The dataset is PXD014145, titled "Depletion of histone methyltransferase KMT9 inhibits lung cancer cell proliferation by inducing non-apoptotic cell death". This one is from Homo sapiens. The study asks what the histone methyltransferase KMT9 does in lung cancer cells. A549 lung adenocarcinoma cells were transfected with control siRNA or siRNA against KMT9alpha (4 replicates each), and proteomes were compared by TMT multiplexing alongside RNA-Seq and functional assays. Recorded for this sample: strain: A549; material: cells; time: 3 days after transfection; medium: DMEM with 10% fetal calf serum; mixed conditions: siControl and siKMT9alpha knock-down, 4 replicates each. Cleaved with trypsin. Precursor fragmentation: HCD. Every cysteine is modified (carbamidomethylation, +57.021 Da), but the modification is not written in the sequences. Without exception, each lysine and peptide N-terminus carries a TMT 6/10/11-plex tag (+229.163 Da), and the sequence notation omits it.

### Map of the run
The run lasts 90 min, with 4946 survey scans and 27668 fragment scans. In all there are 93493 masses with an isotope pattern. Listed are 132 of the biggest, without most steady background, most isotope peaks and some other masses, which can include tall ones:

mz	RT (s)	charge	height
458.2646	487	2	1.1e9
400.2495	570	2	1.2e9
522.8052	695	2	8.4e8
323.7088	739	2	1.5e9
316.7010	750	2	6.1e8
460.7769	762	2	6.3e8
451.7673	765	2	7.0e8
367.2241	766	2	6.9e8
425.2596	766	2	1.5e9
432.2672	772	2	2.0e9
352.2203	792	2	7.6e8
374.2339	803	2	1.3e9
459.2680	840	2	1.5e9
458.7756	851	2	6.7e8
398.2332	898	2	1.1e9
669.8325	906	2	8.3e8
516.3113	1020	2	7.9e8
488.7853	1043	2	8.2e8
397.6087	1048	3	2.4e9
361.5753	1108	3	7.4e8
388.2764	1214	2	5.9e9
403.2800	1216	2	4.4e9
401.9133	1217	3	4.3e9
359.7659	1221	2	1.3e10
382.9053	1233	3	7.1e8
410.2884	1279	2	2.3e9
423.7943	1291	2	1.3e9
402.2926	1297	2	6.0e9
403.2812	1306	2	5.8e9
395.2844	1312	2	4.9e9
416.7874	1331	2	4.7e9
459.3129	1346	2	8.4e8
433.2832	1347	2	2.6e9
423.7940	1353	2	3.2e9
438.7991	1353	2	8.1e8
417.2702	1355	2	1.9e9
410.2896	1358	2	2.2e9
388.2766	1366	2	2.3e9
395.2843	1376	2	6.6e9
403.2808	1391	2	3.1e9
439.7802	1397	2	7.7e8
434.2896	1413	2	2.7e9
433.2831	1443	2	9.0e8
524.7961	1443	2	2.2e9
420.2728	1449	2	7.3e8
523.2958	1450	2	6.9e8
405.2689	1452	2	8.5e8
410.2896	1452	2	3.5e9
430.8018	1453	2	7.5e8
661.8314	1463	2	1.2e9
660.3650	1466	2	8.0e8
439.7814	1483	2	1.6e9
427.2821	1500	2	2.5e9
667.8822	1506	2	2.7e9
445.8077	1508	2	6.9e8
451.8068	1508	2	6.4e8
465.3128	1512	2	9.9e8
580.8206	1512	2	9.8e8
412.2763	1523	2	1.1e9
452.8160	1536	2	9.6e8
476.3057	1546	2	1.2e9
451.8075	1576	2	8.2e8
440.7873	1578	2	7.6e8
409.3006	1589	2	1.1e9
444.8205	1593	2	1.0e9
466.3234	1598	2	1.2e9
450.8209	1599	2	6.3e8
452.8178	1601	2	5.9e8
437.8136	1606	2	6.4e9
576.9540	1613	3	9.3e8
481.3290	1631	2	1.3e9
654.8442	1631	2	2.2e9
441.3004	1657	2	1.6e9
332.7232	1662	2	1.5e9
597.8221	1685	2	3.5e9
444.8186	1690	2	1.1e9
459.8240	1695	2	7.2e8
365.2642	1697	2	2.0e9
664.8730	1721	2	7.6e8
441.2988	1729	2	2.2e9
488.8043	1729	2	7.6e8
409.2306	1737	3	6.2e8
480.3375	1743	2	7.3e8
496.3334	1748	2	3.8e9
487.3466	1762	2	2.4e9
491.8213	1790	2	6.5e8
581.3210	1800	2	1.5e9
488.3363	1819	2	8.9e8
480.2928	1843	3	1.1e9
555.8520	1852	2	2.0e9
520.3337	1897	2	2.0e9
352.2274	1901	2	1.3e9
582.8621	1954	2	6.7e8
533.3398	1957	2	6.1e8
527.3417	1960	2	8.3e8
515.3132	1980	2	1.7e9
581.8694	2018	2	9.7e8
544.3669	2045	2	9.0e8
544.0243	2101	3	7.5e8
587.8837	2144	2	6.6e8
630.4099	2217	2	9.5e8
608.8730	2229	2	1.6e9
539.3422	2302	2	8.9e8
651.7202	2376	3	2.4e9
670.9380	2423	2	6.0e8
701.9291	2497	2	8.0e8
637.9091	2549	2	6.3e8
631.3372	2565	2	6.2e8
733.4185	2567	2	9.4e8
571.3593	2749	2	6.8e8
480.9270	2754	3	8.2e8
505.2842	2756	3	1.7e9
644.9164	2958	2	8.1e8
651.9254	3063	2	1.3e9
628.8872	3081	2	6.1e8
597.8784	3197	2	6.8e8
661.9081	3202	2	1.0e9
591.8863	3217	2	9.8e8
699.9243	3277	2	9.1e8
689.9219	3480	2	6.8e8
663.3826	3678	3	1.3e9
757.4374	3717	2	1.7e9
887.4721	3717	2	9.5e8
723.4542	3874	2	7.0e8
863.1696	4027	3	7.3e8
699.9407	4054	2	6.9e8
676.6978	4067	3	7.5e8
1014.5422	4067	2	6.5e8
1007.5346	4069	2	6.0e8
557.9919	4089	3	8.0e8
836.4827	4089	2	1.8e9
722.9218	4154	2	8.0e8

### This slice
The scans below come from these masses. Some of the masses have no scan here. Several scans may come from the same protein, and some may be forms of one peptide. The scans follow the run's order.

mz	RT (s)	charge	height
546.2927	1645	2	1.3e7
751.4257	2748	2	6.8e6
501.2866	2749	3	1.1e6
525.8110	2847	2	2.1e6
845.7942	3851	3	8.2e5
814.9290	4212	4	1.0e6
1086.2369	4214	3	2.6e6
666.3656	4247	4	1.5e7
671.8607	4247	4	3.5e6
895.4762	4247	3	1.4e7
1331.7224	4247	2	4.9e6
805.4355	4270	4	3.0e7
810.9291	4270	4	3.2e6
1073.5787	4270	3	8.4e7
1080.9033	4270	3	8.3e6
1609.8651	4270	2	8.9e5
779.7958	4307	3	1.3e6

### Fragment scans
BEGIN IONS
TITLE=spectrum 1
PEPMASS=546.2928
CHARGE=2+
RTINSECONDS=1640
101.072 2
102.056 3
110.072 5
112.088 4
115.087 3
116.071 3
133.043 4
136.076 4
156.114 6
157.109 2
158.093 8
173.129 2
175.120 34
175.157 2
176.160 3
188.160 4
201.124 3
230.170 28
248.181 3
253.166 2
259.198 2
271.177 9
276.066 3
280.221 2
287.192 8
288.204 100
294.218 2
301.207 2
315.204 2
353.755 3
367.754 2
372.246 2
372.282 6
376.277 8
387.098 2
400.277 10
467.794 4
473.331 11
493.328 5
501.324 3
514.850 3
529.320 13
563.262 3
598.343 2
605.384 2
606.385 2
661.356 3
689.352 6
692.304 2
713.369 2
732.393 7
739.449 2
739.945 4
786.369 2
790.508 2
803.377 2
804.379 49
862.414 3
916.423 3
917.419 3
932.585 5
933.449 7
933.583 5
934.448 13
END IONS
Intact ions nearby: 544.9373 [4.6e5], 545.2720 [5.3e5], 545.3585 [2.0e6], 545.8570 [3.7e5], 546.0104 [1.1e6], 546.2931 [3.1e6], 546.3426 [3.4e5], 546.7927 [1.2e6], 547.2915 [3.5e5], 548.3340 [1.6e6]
Rank 1: GIECDIR
Est. probability: 90%
What each peak is: imm. E at 102.06, imm. R-NH3 at 112.09, imm. C(cam) at 133.04, y1-H2O at 157.11, y1-NH3 at 158.09, y1 at 175.12, cleaved tag at 230.17, a1 at 259.20, y2-NH3 at 271.18, internal-CD at 276.07, b1 at 287.19, y2 at 288.20, a2 at 372.28, b2 at 400.28, a3 at 501.32, b3 at 529.32, y4 at 563.26, a4 at 661.36, b4 at 689.35, y5 at 692.30, b5-H2O at 786.37, b5 at 804.38

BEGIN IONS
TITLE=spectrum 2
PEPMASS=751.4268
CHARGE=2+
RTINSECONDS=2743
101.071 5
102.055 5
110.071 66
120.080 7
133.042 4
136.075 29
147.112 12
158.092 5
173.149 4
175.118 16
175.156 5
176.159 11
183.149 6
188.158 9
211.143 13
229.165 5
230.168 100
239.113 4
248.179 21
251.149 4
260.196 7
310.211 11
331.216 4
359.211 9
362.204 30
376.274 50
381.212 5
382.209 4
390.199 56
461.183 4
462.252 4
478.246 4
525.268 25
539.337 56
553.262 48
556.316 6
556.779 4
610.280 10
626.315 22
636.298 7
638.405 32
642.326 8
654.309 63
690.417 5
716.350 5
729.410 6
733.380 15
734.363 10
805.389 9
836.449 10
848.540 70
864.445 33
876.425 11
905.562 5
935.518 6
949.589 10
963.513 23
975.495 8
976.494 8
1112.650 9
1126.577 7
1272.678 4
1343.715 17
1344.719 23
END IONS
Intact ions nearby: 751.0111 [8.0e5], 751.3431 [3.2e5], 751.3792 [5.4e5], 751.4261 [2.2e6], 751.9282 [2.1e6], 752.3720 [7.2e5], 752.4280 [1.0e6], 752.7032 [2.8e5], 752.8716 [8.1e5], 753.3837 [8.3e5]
Rank 1: CYTPLVYK
Est. probability: 99%
What each peak is: imm. C(cam) at 133.04, imm. Y at 136.08, internal-PL-CO at 183.15, internal-PL at 211.14, cleaved tag at 230.17, internal-PLV at 310.21, a1 at 362.20, y1 at 376.27, b1 at 390.20, a2 at 525.27, y2 at 539.34, b2 at 553.26, a3 at 626.32, b3-H2O at 636.30, y3 at 638.41, b3 at 654.31, a5 at 836.45, y5 at 848.54, b5 at 864.45, a6 at 935.52, y6 at 949.59, b6 at 963.51, y7 at 1112.65, b7 at 1126.58

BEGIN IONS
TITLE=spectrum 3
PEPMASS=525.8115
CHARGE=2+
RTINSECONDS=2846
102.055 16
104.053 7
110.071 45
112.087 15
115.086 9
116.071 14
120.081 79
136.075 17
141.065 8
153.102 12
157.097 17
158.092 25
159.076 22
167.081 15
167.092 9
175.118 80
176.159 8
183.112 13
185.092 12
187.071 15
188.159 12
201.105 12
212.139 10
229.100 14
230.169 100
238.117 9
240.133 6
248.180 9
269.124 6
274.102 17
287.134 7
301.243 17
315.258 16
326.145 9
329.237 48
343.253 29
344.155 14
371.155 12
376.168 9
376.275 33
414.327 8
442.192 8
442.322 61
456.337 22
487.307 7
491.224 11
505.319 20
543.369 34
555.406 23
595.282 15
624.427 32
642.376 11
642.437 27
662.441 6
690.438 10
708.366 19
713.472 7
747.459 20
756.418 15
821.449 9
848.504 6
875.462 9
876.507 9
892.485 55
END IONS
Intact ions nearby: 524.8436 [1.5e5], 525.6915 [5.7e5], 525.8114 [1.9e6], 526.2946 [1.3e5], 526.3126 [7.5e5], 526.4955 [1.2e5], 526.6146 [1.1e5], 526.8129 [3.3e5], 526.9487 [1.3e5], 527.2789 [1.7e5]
Rank 1: LLSFGER
Est. probability: 99%
What each peak is: imm. E at 102.06, imm. R-NH3 at 112.09, imm. F at 120.08, y1-NH3 at 158.09, y1 at 175.12, cleaved tag at 230.17, y2-NH3 at 287.13, a1 at 315.26, b1 at 343.25, y3-NH3 at 344.16, b2 at 456.34, y4-NH3 at 491.22, b3 at 543.37, y5 at 595.28, a4 at 662.44, b4 at 690.44, y6 at 708.37, b5 at 747.46, a6 at 848.50, b6 at 876.51

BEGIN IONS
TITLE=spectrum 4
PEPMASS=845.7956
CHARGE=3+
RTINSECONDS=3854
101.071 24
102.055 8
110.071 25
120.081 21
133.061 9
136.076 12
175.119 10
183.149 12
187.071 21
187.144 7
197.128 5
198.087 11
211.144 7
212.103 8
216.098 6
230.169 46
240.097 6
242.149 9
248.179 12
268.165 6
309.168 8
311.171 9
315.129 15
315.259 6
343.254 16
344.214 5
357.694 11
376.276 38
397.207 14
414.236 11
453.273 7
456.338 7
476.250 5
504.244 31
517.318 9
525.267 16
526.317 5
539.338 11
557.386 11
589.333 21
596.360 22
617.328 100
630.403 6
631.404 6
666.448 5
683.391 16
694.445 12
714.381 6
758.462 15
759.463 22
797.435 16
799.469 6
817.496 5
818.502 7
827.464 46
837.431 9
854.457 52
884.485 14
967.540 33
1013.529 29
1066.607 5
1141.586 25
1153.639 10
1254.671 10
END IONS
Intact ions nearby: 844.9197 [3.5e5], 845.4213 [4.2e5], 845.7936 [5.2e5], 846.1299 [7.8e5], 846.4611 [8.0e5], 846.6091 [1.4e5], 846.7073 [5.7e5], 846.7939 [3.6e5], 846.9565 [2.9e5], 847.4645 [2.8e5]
Rank 1: NCIPIGEQLQSVLGNSGYK
Est. probability: 99%
What each peak is: imm. Q at 101.07, imm. E at 102.06, imm. Y at 136.08, internal-IP-CO at 183.15, internal-GE at 187.07, internal-QS-H2O at 198.09, internal-IP at 211.14, internal-QS at 216.10, cleaved tag at 230.17, internal-QL at 242.15, internal-PIG at 268.17, internal-GEQ at 315.13, b1 at 344.21, y1 at 376.28, internal-PIGE at 397.21, a2 at 476.25, b2 at 504.24, internal-PIGEQ at 525.27, y2 at 539.34, a3 at 589.33, y3 at 596.36, b3 at 617.33, y4 at 683.39, b4 at 714.38, y5 at 797.44, a5 at 799.47, b5 at 827.46, y6-NH3 at 837.43, y6 at 854.46, b6 at 884.49, y7 at 967.54, b7 at 1013.53, y8 at 1066.61, b8 at 1141.59, y9 at 1153.64, b9 at 1254.67

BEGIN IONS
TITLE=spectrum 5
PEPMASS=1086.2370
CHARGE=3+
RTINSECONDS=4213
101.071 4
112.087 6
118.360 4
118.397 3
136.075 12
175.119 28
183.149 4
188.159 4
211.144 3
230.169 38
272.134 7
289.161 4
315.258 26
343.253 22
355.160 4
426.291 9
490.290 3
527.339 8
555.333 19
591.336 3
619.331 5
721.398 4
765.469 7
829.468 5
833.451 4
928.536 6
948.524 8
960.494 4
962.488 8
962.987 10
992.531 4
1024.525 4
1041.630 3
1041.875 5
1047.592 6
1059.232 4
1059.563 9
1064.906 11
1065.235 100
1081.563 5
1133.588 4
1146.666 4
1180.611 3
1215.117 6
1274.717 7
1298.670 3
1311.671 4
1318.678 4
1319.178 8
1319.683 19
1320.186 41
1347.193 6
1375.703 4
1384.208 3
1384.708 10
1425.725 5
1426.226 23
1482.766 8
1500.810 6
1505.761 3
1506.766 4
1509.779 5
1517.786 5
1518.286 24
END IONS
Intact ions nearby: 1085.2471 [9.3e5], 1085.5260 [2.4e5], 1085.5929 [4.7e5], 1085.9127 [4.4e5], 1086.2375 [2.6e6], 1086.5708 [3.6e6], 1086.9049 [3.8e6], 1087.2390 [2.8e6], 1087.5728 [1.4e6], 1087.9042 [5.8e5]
Rank 1: LM(+15.99)EPIYLVEIQCPEQVVGGIYGVLNR with a sodium ion in place of a proton (+21.982 Da); the site is not settled
Est. probability: 90%
What each peak is: imm. Q at 101.07, imm. R-NH3 at 112.09, imm. Y at 136.08, y1 at 175.12, cleaved tag at 230.17, y2-NH3 at 272.13, y2 at 289.16, a1 at 315.26, b1 at 343.25, b2-CH4SO at 426.29, b2 at 490.29, b3-CH4SO at 555.33, a3 at 591.34, b3 at 619.33, y6 at 721.40, b5-CH4SO at 765.47, b5 at 829.47, b6-CH4SO at 928.54, y9 at 948.52, y17²⁺ at 962.49, y17²⁺ 13C at 962.99, b6 at 992.53, y10 at 1047.59, precursor-CH4SO³⁺ at 1064.91, y11 at 1146.67, y12 at 1274.72, y23²⁺ at 1319.68, y23²⁺ 13C at 1320.19, y24-NH3²⁺ at 1375.70, y24²⁺ at 1384.21, y24²⁺ 13C at 1384.71, y14-NH3 at 1505.76, y14-NH3 13C at 1506.77

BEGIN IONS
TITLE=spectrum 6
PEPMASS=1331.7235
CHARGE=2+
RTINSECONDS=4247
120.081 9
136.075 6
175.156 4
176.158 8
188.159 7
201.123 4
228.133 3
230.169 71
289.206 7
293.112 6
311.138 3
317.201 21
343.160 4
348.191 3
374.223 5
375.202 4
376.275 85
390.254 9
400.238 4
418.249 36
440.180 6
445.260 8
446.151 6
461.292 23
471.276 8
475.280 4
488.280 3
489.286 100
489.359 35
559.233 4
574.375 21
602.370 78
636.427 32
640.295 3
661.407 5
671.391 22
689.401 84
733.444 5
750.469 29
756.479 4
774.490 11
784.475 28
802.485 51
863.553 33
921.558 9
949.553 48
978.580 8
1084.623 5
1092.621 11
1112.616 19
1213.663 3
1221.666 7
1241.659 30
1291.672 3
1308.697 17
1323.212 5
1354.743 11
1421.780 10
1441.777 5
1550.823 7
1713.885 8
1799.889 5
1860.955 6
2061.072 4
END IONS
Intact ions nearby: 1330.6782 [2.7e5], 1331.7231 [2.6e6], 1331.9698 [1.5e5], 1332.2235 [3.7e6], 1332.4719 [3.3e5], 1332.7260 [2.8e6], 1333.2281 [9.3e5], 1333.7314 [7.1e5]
Rank 1: STAISLFYELSENDLNFIK
Est. probability: 99%
What each peak is: imm. F at 120.08, imm. Y at 136.08, internal-IS at 201.12, internal-LN at 228.13, cleaved tag at 230.17, a1 at 289.21, internal-YE at 293.11, internal-FY at 311.14, b1 at 317.20, internal-NDL at 343.16, internal-SLF at 348.19, internal-LNF at 375.20, y1 at 376.28, a2 at 390.25, b2-H2O at 400.24, b2 at 418.25, internal-FYE at 440.18, internal-SEND at 446.15, a3 at 461.29, b3-H2O at 471.28, b3 at 489.29, y2 at 489.36, a4 at 574.38, b4 at 602.37, y3 at 636.43, a5 at 661.41, b5-H2O at 671.39, b5 at 689.40, y4-NH3 at 733.44, y4 at 750.47, a6 at 774.49, b6-H2O at 784.48, b6 at 802.49, y5 at 863.55, a7 at 921.56, b7 at 949.55, y6 at 978.58, a8 at 1084.62, y7 at 1092.62, b8 at 1112.62, a9 at 1213.66, y8 at 1221.67, b9 at 1241.66, y9-NH3 at 1291.67, y9 at 1308.70, precursor-NH3²⁺ at 1323.21, b10 at 1354.74, y10 at 1421.78, b11 at 1441.78, y11 at 1550.82, y12 at 1713.89, b14 at 1799.89, y13 at 1860.96, y15 at 2061.07

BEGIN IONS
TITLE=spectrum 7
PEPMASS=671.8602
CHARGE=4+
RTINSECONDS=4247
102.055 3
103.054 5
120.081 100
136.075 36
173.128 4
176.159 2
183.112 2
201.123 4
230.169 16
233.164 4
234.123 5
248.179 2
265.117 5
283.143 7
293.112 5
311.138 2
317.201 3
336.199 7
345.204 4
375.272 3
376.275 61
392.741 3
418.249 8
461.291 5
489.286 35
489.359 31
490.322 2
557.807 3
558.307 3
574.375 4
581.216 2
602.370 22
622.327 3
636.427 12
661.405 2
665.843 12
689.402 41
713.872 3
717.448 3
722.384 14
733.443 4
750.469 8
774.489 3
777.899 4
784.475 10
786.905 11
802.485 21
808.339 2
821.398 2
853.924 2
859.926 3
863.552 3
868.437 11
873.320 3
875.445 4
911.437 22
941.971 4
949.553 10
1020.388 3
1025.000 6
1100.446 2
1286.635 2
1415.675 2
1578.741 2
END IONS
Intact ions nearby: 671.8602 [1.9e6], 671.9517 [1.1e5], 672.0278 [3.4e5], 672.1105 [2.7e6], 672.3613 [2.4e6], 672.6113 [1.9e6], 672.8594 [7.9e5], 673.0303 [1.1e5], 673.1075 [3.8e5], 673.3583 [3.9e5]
Against scan 6, this peptide measures about 21.98 Da heavier. The peaks in common include that scan's b5, b6, b7, y1, y2, y3, y4 and y5.
Rank 1: STAISLFYELSENDLNFIK plus a sodium ion in place of a proton (+21.982 Da), site not determined
Est. probability: 90%
What each peak is: imm. E at 102.06, imm. F at 120.08, imm. Y at 136.08, internal-IS-CO at 173.13, internal-IS-H2O at 183.11, internal-IS at 201.12, cleaved tag at 230.17, internal-YE-CO at 265.12, internal-FY-CO at 283.14, internal-YE at 293.11, internal-FY at 311.14, b1 at 317.20, y1 at 376.28, b2 at 418.25, a3 at 461.29, b3 at 489.29, y2 at 489.36, a4 at 574.38, b4 at 602.37, y8²⁺ at 622.33, y3 at 636.43, a5 at 661.41, y9²⁺ at 665.84, b5 at 689.40, y10-NH3²⁺ at 713.87, y10²⁺ at 722.38, y4-NH3 at 733.44, y4 at 750.47, a6 at 774.49, y11-H2O²⁺ at 777.90, b6-H2O at 784.48, y11²⁺ at 786.91, b6 at 802.49, y12-NH3²⁺ at 859.93, y5 at 863.55, y12²⁺ at 868.44, y13²⁺ at 941.97, b7 at 949.55

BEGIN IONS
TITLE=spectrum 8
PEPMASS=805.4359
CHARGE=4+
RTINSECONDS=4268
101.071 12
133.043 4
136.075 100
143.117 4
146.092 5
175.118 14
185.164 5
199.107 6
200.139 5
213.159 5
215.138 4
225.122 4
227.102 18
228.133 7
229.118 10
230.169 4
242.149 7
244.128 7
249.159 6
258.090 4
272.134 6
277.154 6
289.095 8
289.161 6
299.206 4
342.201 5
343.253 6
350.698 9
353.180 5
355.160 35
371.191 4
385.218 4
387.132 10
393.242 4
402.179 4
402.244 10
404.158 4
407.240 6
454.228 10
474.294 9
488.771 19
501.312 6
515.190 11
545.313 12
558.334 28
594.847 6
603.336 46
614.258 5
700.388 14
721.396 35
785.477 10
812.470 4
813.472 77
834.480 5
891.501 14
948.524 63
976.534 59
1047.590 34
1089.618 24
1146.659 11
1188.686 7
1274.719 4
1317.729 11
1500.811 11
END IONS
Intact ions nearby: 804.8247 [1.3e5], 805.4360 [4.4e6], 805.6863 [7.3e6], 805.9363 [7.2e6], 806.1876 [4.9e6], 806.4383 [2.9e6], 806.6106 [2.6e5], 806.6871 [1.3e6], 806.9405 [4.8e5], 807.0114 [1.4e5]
Relative to scan 5, this peptide measures about 37.97 Da lighter. Recurring here: that scan's b1, y1, y2, y6, y9, y10, y11 and y12.
Rank 1: LMEPIYLVEIQCPEQVVGGIYGVLNR
Est. probability: 99%
What each peak is: imm. Q at 101.07, imm. C(cam) at 133.04, imm. Y at 136.08, y1 at 175.12, internal-LV-CO at 185.16, internal-EP-CO at 199.11, internal-QV-CO at 200.14, internal-LV at 213.16, internal-EP at 227.10, internal-QV at 228.13, internal-VE at 229.12, cleaved tag at 230.17, internal-IQ at 242.15, internal-IY-CO at 249.16, internal-CP at 258.09, y2-NH3 at 272.13, internal-IY at 277.15, internal-QC at 289.10, y2 at 289.16, internal-LVE at 342.20, b1 at 343.25, internal-EIQ-H2O at 353.18, internal-PEQ at 355.16, internal-EIQ at 371.19, y3-NH3 at 385.22, internal-CPE at 387.13, internal-IQC at 402.18, y3 at 402.24, internal-PEQV at 454.23, b2 at 474.29, y4 at 501.31, internal-QCPE at 515.19, y5 at 558.33, b3 at 603.34, b4 at 700.39, y6 at 721.40, a5 at 785.48, b5 at 813.47, y7 at 834.48, y8 at 891.50, y9 at 948.52, b6 at 976.53, y10 at 1047.59, b7 at 1089.62, y11 at 1146.66, b8 at 1188.69, y12 at 1274.72, b9 at 1317.73, y14 at 1500.81

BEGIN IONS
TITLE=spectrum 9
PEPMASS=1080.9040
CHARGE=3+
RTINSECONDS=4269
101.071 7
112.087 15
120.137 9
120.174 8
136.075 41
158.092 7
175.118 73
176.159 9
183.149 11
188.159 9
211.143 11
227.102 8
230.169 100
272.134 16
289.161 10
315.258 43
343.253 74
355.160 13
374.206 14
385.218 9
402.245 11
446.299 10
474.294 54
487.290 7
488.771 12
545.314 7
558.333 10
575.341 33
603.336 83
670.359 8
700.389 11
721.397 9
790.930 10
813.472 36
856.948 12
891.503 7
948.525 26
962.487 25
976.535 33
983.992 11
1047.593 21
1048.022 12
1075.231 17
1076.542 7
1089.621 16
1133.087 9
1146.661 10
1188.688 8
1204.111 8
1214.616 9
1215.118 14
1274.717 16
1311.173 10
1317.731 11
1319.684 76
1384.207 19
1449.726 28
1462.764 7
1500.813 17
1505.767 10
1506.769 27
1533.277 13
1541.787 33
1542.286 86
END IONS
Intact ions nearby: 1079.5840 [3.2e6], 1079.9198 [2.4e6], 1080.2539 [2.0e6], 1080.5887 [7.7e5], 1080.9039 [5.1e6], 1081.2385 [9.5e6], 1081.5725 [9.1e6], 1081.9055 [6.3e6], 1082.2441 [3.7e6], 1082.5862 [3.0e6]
Rank 1: unknown

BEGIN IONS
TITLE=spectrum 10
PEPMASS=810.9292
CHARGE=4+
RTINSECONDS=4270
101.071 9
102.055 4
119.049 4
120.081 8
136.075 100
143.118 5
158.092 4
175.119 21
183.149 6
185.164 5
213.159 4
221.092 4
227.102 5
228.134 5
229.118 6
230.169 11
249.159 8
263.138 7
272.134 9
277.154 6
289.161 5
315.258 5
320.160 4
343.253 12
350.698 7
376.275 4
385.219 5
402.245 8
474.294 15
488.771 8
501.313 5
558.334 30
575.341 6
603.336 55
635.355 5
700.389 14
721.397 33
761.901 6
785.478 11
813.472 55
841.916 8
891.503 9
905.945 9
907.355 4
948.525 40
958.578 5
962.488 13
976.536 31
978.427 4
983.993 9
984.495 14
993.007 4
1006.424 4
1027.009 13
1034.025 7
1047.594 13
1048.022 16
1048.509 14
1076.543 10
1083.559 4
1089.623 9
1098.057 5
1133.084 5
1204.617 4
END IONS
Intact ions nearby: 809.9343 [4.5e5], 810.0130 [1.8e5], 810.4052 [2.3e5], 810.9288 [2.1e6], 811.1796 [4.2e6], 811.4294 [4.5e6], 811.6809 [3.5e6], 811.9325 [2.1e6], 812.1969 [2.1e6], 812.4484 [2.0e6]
Compared with scan 5, the neutral mass is about 16.00 Da lighter. The peaks in common include that scan's b1, y1, y2, y6, y9, y10 and y17²⁺. Shifted by that mass: that scan's b2 to 474.29, b3 to 603.34, b5 to 813.47, b6 to 976.54.
Rank 1: LMEPIYLVEIQCPEQVVGGIYGVLNR and a sodium ion in place of a proton (+21.982 Da), position not fixed by the fragments
Est. probability: 90%
What each peak is: imm. Q at 101.07, imm. E at 102.06, imm. Y at 136.08, y1-NH3 at 158.09, y1 at 175.12, internal-LV-CO at 185.16, internal-LV at 213.16, internal-YG at 221.09, internal-EP at 227.10, internal-QV at 228.13, internal-VE at 229.12, cleaved tag at 230.17, internal-IY-CO at 249.16, y2-NH3 at 272.13, internal-IY at 277.15, y2 at 289.16, a1 at 315.26, internal-YGV at 320.16, b1 at 343.25, y3-NH3 at 385.22, y3 at 402.25, b2 at 474.29, y4 at 501.31, y5 at 558.33, a3 at 575.34, b3 at 603.34, b4 at 700.39, y6 at 721.40, y14²⁺ at 761.90, a5 at 785.48, b5 at 813.47, y15²⁺ at 841.92, y8 at 891.50, y16²⁺ at 905.95, y9 at 948.53, y17²⁺ at 962.49, b6 at 976.54, y18²⁺ at 1027.01, y10 at 1047.59, y19²⁺ at 1076.54, b7 at 1089.62, y20²⁺ at 1133.08

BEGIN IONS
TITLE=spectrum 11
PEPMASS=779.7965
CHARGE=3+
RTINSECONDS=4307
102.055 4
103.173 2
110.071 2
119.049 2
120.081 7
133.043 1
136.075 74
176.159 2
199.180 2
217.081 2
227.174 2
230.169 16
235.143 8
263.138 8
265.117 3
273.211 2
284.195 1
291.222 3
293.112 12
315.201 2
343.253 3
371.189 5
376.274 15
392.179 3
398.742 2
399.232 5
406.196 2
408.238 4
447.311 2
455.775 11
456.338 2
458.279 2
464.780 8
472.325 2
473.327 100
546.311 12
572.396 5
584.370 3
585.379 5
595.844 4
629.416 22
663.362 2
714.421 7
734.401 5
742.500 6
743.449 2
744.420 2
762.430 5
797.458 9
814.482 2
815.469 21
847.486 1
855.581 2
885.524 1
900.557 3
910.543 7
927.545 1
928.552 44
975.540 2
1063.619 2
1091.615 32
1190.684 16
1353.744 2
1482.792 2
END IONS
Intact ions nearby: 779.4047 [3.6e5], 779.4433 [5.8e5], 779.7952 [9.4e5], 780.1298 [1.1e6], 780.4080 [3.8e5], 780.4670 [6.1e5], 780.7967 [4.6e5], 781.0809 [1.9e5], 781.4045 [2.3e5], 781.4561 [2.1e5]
Rank 1: ILEETLYVYELLGVPK
Est. probability: 99%
What each peak is: imm. E at 102.06, imm. Y at 136.08, internal-LL-CO at 199.18, internal-LL at 227.17, cleaved tag at 230.17, internal-YV-CO at 235.14, internal-YV at 263.14, internal-YE-CO at 265.12, internal-LLG at 284.20, internal-YE at 293.11, b1 at 343.25, y1 at 376.27, internal-VYE at 392.18, internal-YEL at 406.20, b2 at 456.34, y2 at 473.33, y3 at 572.40, b3 at 585.38, y4 at 629.42, b4 at 714.42, y5 at 742.50, b5-H2O at 797.46, b5 at 815.47, y6 at 855.58, a6 at 900.56, b6-H2O at 910.54, b6 at 928.55, a7 at 1063.62, b7 at 1091.62, b8 at 1190.68, b9 at 1353.74, b10 at 1482.79

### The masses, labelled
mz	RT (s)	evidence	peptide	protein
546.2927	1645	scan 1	GIECDIR	MKI67
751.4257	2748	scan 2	CYTPLVYK	GNPAT
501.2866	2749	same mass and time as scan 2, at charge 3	CYTPLVYK	GNPAT
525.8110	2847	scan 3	LLSFGER	PAAT
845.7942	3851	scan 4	NCIPIGEQLQSVLGNSGYK	PAAT
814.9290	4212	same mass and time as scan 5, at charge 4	LM(+15.99)EPIYLVEIQCPEQVVGGIYGVLNR and a sodium ion in place of a proton (+21.982 Da), position not fixed by the fragments	EEF2
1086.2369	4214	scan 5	LM(+15.99)EPIYLVEIQCPEQVVGGIYGVLNR and a sodium ion in place of a proton (+21.982 Da), position not fixed by the fragments	EEF2
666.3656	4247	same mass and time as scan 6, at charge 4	STAISLFYELSENDLNFIK	EEF2
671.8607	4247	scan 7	STAISLFYELSENDLNFIK + a sodium ion in place of a proton (+21.982 Da) (site open)	EEF2
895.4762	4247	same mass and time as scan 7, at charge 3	STAISLFYELSENDLNFIK plus a sodium ion in place of a proton (+21.982 Da), site not determined	EEF2
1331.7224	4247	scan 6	STAISLFYELSENDLNFIK	EEF2
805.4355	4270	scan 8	LMEPIYLVEIQCPEQVVGGIYGVLNR	EEF2
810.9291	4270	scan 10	LMEPIYLVEIQCPEQVVGGIYGVLNR plus a sodium ion in place of a proton (+21.982 Da), site not determined	EEF2
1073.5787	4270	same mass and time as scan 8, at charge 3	LMEPIYLVEIQCPEQVVGGIYGVLNR	EEF2
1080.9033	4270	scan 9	unassigned	-
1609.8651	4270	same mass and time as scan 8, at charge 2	LMEPIYLVEIQCPEQVVGGIYGVLNR	EEF2
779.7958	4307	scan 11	ILEETLYVYELLGVPK	GNPAT

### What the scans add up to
- Scans 2 and 11: 2 peptides of Dihydroxyacetone phosphate acyltransferase (GNPAT, O15228). These scans cover residues 54-61 and 287-302 of its 680 residues.
- Scans 3 and 4: 2 peptides of ATPase PAAT (PAAT, Q9H8K7). These scans cover residues 148-154 and 217-235 of its 445 residues.
- Scans 5, 6, 7, 8 and 10: 2 peptides of Elongation factor 2 (EEF2, P13639). These scans cover residues 72-90 and 740-765 of its 858 residues.